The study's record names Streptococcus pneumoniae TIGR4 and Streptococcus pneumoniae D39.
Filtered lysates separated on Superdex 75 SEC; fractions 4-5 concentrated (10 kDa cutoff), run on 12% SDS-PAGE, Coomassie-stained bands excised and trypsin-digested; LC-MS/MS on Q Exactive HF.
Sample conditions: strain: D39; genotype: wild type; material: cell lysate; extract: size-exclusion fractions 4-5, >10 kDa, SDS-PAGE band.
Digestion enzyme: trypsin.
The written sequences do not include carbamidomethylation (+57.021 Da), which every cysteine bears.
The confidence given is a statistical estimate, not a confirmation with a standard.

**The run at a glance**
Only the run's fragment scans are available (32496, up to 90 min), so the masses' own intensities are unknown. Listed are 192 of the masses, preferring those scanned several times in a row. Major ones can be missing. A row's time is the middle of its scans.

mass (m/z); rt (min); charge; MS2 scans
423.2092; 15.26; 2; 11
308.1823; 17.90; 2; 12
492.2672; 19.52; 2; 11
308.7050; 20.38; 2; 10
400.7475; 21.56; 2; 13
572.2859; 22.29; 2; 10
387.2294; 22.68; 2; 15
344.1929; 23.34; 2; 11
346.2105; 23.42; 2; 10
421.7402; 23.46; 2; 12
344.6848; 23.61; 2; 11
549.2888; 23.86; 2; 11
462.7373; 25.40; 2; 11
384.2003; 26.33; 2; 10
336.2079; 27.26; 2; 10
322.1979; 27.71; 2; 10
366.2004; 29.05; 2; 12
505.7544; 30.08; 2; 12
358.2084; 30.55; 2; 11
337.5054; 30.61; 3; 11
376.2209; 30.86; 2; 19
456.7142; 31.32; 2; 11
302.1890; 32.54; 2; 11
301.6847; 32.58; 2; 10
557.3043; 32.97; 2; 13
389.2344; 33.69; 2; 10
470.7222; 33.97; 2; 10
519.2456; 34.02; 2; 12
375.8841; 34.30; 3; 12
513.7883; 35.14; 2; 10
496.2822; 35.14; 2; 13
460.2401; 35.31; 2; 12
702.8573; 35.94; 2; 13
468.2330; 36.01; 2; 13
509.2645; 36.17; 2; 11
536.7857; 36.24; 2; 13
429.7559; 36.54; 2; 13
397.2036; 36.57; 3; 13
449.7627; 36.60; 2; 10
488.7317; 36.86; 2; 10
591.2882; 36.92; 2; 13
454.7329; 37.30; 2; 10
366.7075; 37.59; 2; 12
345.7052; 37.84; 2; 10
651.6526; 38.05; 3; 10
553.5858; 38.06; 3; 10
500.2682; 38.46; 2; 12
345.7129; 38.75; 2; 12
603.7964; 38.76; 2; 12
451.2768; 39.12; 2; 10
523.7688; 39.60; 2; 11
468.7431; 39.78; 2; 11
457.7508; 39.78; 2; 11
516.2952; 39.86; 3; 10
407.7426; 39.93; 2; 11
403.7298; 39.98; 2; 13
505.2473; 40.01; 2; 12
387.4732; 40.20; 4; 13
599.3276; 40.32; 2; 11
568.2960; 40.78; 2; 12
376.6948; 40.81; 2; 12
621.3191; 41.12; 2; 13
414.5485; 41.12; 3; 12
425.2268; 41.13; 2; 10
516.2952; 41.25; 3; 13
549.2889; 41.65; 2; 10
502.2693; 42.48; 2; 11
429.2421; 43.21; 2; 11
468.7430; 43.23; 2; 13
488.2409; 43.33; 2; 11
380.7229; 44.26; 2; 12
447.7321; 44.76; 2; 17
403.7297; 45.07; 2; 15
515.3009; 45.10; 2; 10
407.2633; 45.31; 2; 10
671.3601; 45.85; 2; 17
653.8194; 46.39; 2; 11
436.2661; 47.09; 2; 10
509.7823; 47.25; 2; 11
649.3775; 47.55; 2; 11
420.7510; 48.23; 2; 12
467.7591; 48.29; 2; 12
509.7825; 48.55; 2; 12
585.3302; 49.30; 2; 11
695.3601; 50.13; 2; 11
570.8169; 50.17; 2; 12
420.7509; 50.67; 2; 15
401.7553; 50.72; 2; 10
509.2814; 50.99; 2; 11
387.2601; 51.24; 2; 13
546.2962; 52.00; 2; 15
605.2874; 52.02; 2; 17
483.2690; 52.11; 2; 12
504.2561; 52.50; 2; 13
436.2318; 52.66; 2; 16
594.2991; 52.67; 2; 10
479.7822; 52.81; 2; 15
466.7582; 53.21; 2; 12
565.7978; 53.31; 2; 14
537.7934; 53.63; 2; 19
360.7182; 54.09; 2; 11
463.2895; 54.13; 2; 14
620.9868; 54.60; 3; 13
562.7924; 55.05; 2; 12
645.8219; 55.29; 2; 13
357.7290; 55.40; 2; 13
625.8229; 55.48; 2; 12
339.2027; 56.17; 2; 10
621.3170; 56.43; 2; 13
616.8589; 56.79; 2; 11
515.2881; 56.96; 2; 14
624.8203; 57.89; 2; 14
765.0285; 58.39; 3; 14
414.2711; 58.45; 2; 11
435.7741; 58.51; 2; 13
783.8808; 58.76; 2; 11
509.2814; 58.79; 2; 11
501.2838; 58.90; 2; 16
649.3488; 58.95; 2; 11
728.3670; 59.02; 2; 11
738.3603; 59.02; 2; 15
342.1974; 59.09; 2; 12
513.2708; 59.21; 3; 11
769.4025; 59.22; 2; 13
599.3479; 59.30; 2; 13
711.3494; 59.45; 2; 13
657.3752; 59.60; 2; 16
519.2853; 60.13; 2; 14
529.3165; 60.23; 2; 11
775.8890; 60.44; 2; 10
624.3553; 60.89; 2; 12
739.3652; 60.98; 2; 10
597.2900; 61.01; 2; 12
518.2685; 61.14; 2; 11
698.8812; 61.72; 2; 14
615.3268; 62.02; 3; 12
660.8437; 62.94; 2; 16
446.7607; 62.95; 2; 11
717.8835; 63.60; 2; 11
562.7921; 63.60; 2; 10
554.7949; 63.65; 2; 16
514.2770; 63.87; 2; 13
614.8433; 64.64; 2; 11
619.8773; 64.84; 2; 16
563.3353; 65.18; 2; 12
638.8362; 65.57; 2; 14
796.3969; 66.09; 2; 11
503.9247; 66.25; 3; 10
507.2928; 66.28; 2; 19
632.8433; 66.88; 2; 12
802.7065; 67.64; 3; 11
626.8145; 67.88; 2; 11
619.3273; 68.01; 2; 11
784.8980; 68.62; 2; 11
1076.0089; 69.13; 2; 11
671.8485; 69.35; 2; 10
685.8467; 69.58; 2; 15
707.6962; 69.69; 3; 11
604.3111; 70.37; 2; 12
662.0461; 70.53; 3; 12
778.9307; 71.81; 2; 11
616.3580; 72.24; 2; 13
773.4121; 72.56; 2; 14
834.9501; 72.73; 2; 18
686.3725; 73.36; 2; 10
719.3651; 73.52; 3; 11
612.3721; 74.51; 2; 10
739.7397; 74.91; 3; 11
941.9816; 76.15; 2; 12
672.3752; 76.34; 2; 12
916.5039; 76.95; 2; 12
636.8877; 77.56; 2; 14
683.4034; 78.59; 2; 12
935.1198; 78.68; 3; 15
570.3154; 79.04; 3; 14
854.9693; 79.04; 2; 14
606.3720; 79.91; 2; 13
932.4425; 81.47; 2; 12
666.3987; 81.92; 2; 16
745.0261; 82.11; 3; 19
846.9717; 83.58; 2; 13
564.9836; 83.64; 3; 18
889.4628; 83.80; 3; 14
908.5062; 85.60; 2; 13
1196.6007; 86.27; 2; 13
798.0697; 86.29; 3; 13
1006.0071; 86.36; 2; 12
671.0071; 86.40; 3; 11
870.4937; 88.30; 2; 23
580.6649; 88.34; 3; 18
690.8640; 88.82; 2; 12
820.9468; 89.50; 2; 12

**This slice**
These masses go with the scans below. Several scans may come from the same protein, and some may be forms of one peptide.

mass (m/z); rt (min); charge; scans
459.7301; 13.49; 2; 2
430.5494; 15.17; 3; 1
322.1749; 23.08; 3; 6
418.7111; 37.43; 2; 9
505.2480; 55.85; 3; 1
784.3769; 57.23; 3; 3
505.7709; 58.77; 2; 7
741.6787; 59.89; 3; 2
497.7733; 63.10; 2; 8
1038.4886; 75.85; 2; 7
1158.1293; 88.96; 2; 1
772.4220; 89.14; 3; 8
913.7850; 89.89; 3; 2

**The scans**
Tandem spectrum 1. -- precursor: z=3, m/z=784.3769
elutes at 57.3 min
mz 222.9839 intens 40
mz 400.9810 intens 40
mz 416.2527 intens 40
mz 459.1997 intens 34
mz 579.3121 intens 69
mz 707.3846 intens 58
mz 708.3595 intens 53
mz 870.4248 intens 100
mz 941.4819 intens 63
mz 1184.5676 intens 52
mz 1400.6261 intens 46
Match: KDYTSDKISENEAYQYAAVR
Est. probability: 0.60
Assigned peaks:
* 707.3846 = y6
* 870.4248 = y15-NH3++
* 941.4819 = y8
* 1184.5676 = y10
* 1400.6261 = y12

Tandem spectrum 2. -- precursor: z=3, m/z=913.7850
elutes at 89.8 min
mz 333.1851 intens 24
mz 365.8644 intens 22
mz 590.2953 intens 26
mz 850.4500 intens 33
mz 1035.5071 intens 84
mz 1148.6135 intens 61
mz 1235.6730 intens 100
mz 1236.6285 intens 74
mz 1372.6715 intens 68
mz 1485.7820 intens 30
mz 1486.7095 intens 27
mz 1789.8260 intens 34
Match: GIYPTSANFSTDLHSLGQFIQEGTR
Est. probability: 0.90
Assigned peaks:
* 333.1851 = y3
* 590.2953 = y5
* 850.4500 = y7
* 1035.5071 = y9
* 1148.6135 = y10
* 1372.6715 = y12
* 1485.7820 = y13
* 1486.7095 = b14-H2O

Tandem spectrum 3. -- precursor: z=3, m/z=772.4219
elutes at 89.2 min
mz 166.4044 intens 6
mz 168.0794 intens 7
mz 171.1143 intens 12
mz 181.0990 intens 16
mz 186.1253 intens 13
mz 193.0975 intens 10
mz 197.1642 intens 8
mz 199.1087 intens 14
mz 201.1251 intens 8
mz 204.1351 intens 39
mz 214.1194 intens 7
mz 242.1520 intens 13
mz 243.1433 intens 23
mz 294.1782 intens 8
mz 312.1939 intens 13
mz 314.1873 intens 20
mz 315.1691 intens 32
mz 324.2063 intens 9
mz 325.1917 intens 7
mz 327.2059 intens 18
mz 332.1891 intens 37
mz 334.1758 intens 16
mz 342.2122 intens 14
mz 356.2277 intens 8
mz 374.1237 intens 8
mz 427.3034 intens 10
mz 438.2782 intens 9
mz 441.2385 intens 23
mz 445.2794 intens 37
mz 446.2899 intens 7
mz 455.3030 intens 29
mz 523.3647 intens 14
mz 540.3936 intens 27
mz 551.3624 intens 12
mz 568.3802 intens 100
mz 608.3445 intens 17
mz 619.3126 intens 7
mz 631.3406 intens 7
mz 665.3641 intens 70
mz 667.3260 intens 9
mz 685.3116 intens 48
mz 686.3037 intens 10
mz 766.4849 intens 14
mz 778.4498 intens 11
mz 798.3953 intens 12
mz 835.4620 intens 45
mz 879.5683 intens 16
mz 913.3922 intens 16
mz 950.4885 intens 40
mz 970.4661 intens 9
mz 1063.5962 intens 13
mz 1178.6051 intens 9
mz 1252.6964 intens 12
Match: KNVLIPTLEEDLDGLGYLQGK
Est. probability: 0.99
Assigned peaks:
* 171.1143 = int GL
* 181.0990 = int PT-H2O
* 186.1253 = y2-H2O
* 199.1087 = int PT
* 204.1351 = y2
* 214.1194 = int NV
* 242.1520 = int LQ
* 243.1433 = b2
* 312.1939 = int IPT
* 315.1691 = y3-NH3
* 324.2063 = b3-H2O
* 325.1917 = b3-NH3
* 327.2059 = int NVL
* 332.1891 = y3
* 334.1758 = int LGY
* 342.2122 = b3
* 374.1237 = int EED
* 427.3034 = a4
* 438.2782 = b4-NH3
* 441.2385 = int PTLE
* 445.2794 = y4
* 455.3030 = b4
* 551.3624 = b5-NH3
* 568.3802 = b5
* 608.3445 = y5
* 665.3641 = y6
* 766.4849 = b7
* 778.4498 = y7
* 835.4620 = y8
* 879.5683 = b8
* 950.4885 = y9
* 1063.5962 = y10
* 1178.6051 = y11
* 1252.6964 = b11

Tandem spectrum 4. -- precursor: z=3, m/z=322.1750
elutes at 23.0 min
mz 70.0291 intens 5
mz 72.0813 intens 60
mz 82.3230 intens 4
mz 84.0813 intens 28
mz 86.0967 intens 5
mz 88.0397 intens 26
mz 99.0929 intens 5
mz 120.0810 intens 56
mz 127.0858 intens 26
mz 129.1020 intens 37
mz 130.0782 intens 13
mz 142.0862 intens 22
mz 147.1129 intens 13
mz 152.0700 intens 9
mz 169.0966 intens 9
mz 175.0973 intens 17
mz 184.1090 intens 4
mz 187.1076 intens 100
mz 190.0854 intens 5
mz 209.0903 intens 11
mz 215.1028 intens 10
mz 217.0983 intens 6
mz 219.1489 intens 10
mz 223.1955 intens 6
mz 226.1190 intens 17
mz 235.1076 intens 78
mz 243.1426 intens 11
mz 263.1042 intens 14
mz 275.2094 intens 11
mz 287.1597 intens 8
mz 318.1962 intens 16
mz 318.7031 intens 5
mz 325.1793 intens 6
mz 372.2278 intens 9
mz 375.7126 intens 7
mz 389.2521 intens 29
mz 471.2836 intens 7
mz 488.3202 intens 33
Match: DVDFVNKK
Est. probability: 0.99
Assigned peaks:
* 72.0813 = immonium V
* 84.0813 = immonium K-NH3
* 88.0397 = a1
* 120.0810 = immonium F
* 129.1020 = y1-H2O
* 147.1129 = y1
* 187.1076 = a2
* 215.1028 = b2
* 235.1076 = int DF-CO
* 263.1042 = int DF
* 275.2094 = y2
* 318.1962 = y5++
* 372.2278 = y3-NH3
* 375.7126 = y6++
* 389.2521 = y3
* 488.3202 = y4

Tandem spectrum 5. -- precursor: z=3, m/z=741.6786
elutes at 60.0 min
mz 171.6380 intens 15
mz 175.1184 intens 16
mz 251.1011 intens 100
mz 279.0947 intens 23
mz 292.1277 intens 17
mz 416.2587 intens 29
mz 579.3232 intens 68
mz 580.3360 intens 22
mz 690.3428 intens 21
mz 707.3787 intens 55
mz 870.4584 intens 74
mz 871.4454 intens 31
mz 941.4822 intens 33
Match: DYTSDKISENEAYQYAAVR
Est. probability: 0.90
Assigned peaks:
* 175.1184 = y1
* 251.1011 = a2
* 279.0947 = b2
* 292.1277 = int YQ
* 416.2587 = y4
* 579.3232 = y5
* 707.3787 = y6
* 870.4584 = y7
* 941.4822 = y8

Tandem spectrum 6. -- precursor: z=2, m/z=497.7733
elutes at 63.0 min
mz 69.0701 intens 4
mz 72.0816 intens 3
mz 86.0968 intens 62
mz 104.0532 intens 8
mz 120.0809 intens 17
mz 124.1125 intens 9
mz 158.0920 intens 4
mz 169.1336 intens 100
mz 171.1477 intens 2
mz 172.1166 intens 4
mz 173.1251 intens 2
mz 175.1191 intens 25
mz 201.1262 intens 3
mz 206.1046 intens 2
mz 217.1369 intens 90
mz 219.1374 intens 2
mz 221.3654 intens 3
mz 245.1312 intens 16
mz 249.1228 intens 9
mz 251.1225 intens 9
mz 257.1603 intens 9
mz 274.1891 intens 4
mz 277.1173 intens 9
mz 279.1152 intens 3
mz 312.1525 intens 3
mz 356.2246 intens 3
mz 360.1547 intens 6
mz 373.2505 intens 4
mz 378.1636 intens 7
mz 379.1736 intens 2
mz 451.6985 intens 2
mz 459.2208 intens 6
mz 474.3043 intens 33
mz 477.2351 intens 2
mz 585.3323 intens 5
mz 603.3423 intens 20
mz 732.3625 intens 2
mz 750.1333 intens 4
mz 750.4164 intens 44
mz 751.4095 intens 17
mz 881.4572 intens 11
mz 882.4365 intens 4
Match: IMFETVVR
Est. probability: 0.99
Assigned peaks:
* 72.0816 = immonium V
* 86.0968 = immonium L/I
* 104.0532 = immonium M
* 120.0809 = immonium F
* 158.0920 = y1-NH3
* 175.1191 = y1
* 217.1369 = a2
* 245.1312 = b2
* 249.1228 = int FE-CO
* 251.1225 = int MF-CO
* 257.1603 = y2-NH3
* 274.1891 = y2
* 277.1173 = int FE
* 279.1152 = int MF
* 356.2246 = y3-NH3
* 360.1547 = int FET-H2O
* 373.2505 = y3
* 378.1636 = int FET
* 474.3043 = y4
* 477.2351 = int FETV
* 585.3323 = y5-H2O
* 603.3423 = y5
* 750.4164 = y6
* 881.4572 = y7

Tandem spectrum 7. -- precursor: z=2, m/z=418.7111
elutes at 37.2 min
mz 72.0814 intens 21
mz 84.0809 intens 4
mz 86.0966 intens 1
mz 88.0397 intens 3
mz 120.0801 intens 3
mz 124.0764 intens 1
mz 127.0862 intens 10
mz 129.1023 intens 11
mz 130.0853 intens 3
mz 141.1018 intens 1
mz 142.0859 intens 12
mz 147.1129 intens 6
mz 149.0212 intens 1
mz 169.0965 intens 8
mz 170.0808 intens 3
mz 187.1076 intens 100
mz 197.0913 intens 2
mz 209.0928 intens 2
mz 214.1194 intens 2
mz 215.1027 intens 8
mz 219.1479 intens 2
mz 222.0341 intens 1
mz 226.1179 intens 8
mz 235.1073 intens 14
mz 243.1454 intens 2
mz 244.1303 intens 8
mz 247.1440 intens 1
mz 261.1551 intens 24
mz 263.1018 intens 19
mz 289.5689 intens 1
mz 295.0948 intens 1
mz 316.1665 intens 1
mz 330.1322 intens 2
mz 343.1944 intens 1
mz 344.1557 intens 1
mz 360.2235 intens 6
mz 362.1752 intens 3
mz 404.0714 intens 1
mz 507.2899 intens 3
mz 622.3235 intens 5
Relative to scan 4, the neutral mass is about 128.10 Da lighter. Shared peaks include that scan's b2 and y1. Shifted by that mass: scan 4's y3 to 261.1551 (y2 here), y4 to 360.2235 (y3 here).
Match: DVDFVNK
Est. probability: 0.99
Assigned peaks:
* 72.0814 = immonium V
* 84.0809 = immonium K-NH3
* 88.0397 = a1
* 120.0801 = immonium F
* 129.1023 = y1-H2O
* 130.0853 = y1-NH3
* 147.1129 = y1
* 187.1076 = a2
* 197.0913 = b2-H2O
* 214.1194 = int VN
* 215.1027 = b2
* 219.1479 = int FV-CO
* 235.1073 = int DF-CO
* 243.1454 = y2-H2O
* 244.1303 = y2-NH3
* 247.1440 = int FV
* 261.1551 = y2
* 263.1018 = int DF
* 330.1322 = b3
* 343.1944 = y3-NH3
* 360.2235 = y3
* 507.2899 = y4
* 622.3235 = y5

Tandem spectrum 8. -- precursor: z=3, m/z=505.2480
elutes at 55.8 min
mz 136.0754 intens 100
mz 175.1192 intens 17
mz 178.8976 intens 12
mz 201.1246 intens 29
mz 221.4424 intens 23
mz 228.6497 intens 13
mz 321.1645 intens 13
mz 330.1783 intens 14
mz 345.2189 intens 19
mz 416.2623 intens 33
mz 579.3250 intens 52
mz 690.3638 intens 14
Relative to scan 5, this peptide measures about 709.29 Da lighter. Shared peaks include that scan's y1, y4 and y5.
Match: ISENEAYQYAAVR
Est. probability: 0.90
Assigned peaks:
* 136.0754 = immonium Y
* 175.1192 = y1
* 201.1246 = b2
* 416.2623 = y4
* 579.3250 = y5
* 690.3638 = y6-NH3

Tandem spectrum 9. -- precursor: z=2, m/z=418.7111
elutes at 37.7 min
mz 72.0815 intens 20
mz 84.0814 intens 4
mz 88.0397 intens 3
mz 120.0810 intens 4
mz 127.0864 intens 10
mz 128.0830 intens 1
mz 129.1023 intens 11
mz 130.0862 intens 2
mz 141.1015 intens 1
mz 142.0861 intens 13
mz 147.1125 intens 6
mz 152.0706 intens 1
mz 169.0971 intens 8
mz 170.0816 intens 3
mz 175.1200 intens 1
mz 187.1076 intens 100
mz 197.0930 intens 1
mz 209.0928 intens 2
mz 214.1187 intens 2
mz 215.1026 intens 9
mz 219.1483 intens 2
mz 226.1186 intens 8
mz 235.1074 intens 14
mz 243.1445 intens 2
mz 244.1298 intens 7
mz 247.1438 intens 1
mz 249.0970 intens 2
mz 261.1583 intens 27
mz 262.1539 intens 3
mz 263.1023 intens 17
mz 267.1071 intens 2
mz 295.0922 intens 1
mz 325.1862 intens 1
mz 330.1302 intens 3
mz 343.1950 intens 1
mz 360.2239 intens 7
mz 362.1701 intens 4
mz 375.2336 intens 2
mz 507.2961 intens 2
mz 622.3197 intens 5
Same precursor as scan 7 and at about the same time. Recurring here: scan 7's b2, b3, y1, y2, y3, y4 and y5.
Match: DVDFVNK
Est. probability: 0.99
Assigned peaks:
* 72.0815 = immonium V
* 84.0814 = immonium K-NH3
* 88.0397 = a1
* 120.0810 = immonium F
* 129.1023 = y1-H2O
* 130.0862 = y1-NH3
* 147.1125 = y1
* 187.1076 = a2
* 197.0930 = b2-H2O
* 214.1187 = int VN
* 215.1026 = b2
* 219.1483 = int FV-CO
* 235.1074 = int DF-CO
* 243.1445 = y2-H2O
* 244.1298 = y2-NH3
* 247.1438 = int FV
* 261.1583 = y2
* 263.1023 = int DF
* 330.1302 = b3
* 343.1950 = y3-NH3
* 360.2239 = y3
* 362.1701 = int VDF
* 507.2961 = y4
* 622.3197 = y5

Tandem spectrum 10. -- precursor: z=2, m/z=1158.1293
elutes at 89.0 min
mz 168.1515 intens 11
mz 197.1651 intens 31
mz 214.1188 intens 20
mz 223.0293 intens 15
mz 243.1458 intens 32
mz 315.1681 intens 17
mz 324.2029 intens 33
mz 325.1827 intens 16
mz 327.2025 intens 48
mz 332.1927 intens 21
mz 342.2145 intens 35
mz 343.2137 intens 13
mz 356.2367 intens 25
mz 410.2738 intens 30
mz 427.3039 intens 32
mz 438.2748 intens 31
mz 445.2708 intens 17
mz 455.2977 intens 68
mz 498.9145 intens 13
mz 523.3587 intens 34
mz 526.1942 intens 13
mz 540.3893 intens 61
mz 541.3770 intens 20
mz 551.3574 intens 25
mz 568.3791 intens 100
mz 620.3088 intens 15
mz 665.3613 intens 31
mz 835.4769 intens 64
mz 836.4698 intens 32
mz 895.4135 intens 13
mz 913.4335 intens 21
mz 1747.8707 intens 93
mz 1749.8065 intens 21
Same neutral mass as scan 3, in a different charge state and at about the same time. Shared peaks include scan 3's b2, b3, b4, b5, y3, y4, y6 and y8.
Match: KNVLIPTLEEDLDGLGYLQGK
Est. probability: 0.90
Assigned peaks:
* 214.1188 = int NV
* 243.1458 = b2
* 315.1681 = y3-NH3
* 324.2029 = b3-H2O
* 325.1827 = b3-NH3
* 327.2025 = int NVL
* 332.1927 = y3
* 342.2145 = b3
* 427.3039 = a4
* 438.2748 = b4-NH3
* 445.2708 = y4
* 455.2977 = b4
* 540.3893 = a5
* 551.3574 = b5-NH3
* 568.3791 = b5
* 665.3613 = y6
* 835.4769 = y8
* 1747.8707 = y16

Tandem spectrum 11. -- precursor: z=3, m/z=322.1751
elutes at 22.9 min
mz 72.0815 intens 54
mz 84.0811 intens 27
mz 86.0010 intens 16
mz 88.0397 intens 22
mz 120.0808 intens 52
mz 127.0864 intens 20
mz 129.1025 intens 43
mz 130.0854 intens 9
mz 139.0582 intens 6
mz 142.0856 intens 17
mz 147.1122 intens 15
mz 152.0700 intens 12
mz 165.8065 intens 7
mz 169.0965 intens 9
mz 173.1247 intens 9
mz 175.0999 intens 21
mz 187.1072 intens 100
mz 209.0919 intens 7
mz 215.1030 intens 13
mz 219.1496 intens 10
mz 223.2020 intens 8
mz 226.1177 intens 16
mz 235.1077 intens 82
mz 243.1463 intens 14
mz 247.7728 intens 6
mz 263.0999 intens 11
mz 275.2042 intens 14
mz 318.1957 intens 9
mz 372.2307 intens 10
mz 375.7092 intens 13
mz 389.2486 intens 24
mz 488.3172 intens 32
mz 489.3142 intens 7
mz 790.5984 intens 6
The same precursor as scan 4 and at about the same time. The peaks in common include that scan's b2, y1, y2, y3, y4, y5++ and y6++.
Match: DVDFVNKK
Est. probability: 0.99
Assigned peaks:
* 72.0815 = immonium V
* 84.0811 = immonium K-NH3
* 88.0397 = a1
* 120.0808 = immonium F
* 129.1025 = y1-H2O
* 130.0854 = y1-NH3
* 147.1122 = y1
* 187.1072 = a2
* 215.1030 = b2
* 235.1077 = int DF-CO
* 243.1463 = int NK
* 263.0999 = int DF
* 275.2042 = y2
* 318.1957 = y5++
* 375.7092 = y6++
* 389.2486 = y3
* 488.3172 = y4

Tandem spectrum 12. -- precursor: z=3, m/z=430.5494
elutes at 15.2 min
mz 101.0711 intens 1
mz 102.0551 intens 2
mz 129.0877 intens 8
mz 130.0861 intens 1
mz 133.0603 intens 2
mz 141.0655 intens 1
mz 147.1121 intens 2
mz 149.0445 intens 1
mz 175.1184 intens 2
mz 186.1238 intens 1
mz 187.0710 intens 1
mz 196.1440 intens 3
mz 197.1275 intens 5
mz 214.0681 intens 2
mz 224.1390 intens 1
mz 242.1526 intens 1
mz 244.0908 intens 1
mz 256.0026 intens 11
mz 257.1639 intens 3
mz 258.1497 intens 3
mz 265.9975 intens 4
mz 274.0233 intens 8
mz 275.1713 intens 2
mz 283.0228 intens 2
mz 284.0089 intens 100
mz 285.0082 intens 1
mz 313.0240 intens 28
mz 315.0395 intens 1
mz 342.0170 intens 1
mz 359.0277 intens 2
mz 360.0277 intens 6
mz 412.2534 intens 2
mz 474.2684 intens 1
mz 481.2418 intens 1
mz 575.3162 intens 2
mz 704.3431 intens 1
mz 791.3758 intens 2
Match: QLAGESEGKDQK
Est. probability: 0.90
Assigned peaks:
* 101.0711 = a1
* 102.0551 = immonium E
* 130.0861 = y1-NH3
* 147.1121 = y1
* 224.1390 = b2-H2O
* 242.1526 = b2
* 258.1497 = y2-NH3
* 275.1713 = y2
* 481.2418 = b5-H2O
* 575.3162 = y5
* 791.3758 = y7

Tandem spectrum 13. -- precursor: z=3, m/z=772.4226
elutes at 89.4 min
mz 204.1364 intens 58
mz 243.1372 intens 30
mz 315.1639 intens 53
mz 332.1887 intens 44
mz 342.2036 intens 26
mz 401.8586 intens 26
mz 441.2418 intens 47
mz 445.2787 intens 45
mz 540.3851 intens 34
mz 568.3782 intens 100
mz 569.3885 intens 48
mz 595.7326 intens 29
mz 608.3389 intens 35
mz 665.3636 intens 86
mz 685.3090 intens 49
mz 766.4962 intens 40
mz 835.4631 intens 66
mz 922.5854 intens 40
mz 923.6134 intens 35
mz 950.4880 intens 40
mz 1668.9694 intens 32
The same neutral mass as scan 10, in a different charge state and at about the same time. Shared peaks include that scan's b5, y3, y4, y6 and y8.
Match: KNVLIPTLEEDLDGLGYLQGK
Est. probability: 0.90
Assigned peaks:
* 204.1364 = y2
* 315.1639 = y3-NH3
* 332.1887 = y3
* 445.2787 = y4
* 540.3851 = a5
* 568.3782 = b5
* 608.3389 = y5
* 665.3636 = y6
* 766.4962 = b7
* 835.4631 = y8
* 950.4880 = y9

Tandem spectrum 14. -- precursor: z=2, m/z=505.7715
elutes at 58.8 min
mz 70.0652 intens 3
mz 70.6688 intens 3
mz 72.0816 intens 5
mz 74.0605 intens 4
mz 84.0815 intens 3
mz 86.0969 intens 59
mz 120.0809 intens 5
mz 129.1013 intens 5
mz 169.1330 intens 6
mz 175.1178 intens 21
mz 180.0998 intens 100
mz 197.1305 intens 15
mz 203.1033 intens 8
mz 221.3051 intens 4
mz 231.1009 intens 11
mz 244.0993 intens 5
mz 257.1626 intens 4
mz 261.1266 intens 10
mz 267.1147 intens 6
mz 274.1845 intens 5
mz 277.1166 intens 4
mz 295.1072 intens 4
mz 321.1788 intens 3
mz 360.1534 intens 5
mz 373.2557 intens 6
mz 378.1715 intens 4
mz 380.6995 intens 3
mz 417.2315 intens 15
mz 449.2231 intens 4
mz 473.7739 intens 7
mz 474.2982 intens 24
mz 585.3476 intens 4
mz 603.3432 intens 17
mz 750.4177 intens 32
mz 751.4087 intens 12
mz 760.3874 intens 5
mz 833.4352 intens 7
Relative to scan 6, the neutral mass is about 16.00 Da heavier. Recurring here: that scan's y1, y2, y3, y4, y5 and y6. Shifted by that mass: that scan's b2 to 261.1266.
Match: IM[Oxidation]FETVVR
Est. probability: 0.99
Assigned peaks:
* 72.0816 = immonium V
* 74.0605 = immonium T
* 86.0969 = immonium L/I
* 120.0809 = immonium F
* 175.1178 = y1
* 257.1626 = y2-NH3
* 261.1266 = b2
* 267.1147 = int M[Oxidation]F-CO
* 274.1845 = y2
* 277.1166 = int FE
* 295.1072 = int M[Oxidation]F
* 373.2557 = y3
* 449.2231 = y7++
* 474.2982 = y4
* 603.3432 = y5
* 750.4177 = y6

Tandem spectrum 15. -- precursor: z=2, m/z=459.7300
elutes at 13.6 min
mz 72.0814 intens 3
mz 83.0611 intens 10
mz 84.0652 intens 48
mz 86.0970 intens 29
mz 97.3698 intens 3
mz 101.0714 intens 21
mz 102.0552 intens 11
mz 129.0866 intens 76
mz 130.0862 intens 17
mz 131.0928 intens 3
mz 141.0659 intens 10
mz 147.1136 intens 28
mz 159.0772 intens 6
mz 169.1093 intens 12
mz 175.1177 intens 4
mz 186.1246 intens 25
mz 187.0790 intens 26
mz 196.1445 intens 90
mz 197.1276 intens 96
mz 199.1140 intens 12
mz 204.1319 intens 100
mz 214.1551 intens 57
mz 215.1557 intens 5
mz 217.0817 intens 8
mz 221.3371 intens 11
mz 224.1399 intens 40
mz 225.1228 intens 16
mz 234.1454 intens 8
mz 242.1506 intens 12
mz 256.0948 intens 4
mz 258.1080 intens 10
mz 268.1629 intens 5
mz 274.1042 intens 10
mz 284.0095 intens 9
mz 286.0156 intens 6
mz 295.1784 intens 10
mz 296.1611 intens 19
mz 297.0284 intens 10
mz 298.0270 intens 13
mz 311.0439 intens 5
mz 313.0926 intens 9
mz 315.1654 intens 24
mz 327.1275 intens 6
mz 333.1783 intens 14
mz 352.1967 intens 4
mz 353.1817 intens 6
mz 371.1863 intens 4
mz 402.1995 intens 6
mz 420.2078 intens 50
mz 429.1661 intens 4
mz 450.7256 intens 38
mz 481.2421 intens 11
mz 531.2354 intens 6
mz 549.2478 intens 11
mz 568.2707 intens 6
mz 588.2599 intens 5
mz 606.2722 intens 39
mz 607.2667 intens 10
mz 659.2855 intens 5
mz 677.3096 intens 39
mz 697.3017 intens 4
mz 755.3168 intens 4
Against scan 12, the neutral mass is about 371.18 Da lighter. Recurring here: scan 12's b2 and y1. Shifted by that mass: that scan's y5 to 204.1319 (y2 here).
Match: QLAGESEGK
Est. probability: 0.99
Assigned peaks:
* 86.0970 = immonium L/I
* 101.0714 = a1
* 102.0552 = immonium E
* 130.0862 = y1-NH3
* 147.1136 = y1
* 186.1246 = y2-H2O
* 204.1319 = y2
* 214.1551 = a2
* 217.0817 = int ES
* 224.1399 = b2-H2O
* 225.1228 = b2-NH3
* 242.1506 = b2
* 256.0948 = int GES-H2O
* 258.1080 = int AGE
* 274.1042 = int GES
* 295.1784 = b3-H2O
* 296.1611 = b3-NH3
* 315.1654 = y3-H2O
* 333.1783 = y3
* 352.1967 = b4-H2O
* 353.1817 = b4-NH3
* 402.1995 = y4-H2O
* 420.2078 = y4
* 450.7256 = parent-H2O++
* 481.2421 = b5-H2O
* 531.2354 = y5-H2O
* 549.2478 = y5
* 568.2707 = b6-H2O
* 588.2599 = y6-H2O
* 606.2722 = y6
* 677.3096 = y7
* 697.3017 = b7-H2O
* 755.3168 = b8-NH3

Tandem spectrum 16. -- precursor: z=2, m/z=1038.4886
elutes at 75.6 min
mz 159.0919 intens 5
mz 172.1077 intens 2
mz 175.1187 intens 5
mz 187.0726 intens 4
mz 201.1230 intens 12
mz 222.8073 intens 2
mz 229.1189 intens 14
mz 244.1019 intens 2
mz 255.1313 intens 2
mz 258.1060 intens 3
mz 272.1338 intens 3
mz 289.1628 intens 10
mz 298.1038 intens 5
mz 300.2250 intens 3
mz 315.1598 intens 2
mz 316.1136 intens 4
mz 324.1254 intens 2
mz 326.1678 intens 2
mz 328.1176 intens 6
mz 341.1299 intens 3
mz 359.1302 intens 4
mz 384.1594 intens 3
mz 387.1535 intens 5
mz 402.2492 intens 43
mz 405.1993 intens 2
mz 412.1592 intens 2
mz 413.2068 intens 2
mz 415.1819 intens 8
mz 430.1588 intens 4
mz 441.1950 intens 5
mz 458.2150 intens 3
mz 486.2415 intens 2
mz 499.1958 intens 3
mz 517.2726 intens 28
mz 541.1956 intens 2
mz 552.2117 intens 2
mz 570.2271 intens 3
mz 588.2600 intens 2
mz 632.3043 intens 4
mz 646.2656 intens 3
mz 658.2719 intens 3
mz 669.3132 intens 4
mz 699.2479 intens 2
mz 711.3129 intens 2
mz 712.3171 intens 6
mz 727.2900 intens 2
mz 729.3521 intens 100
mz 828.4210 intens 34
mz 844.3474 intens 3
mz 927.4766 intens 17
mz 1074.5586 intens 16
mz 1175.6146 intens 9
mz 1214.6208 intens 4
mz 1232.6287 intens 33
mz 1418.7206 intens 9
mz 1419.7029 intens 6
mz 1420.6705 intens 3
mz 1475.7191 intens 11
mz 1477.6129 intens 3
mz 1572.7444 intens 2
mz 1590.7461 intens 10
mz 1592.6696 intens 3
Match: VEADAN[Deamidated]GWGTFVVPDDIGGR
Est. probability: 0.99
Assigned peaks:
* 159.0919 = immonium W
* 175.1187 = y1
* 187.0726 = int AD
* 201.1230 = a2
* 229.1189 = b2
* 272.1338 = y3-NH3
* 289.1628 = y3
* 298.1038 = int EAD-H2O
* 316.1136 = int EAD
* 387.1535 = int EADA
* 402.2492 = y4
* 415.1819 = b4
* 441.1950 = int PDDI
* 517.2726 = y5
* 632.3043 = y6
* 658.2719 = b7
* 712.3171 = y7-NH3
* 729.3521 = y7
* 828.4210 = y8
* 844.3474 = b8
* 927.4766 = y9
* 1074.5586 = y10
* 1175.6146 = y11
* 1214.6208 = y12-H2O
* 1232.6287 = y12
* 1418.7206 = y13
* 1475.7191 = y14
* 1572.7444 = y15-H2O
* 1590.7461 = y15

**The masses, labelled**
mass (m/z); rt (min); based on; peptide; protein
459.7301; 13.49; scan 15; QLAGESEGK; pgi
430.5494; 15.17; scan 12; QLAGESEGKDQK; pgi
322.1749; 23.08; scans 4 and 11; DVDFVNKK; pgi
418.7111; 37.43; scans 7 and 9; DVDFVNK; pgi
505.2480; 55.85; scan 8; ISENEAYQYAAVR; pgi
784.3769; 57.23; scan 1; KDYTSDKISENEAYQYAAVR (uncertain); pgi, if the peptide is right
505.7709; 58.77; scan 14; IM[Oxidation]FETVVR; pgi
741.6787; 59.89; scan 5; DYTSDKISENEAYQYAAVR; pgi
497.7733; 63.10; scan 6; IMFETVVR; pgi
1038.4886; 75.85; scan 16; VEADAN[Deamidated]GWGTFVVPDDIGGR; pgi
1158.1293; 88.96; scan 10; KNVLIPTLEEDLDGLGYLQGK; pgi
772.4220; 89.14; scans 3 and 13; KNVLIPTLEEDLDGLGYLQGK; pgi
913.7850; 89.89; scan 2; GIYPTSANFSTDLHSLGQFIQEGTR; pgi

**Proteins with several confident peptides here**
- Scans 2, 3, 4, 5, 6, 7, 8, 9, 10, 11, 12, 13, 14, 15 and 16: 10 peptides of Glucose-6-phosphate isomerase (pgi, Q04IA2). These scans cover residues 189-208, 240-258, 287-331 and 337-365 of its 449 residues. Scan 1 may belong here too.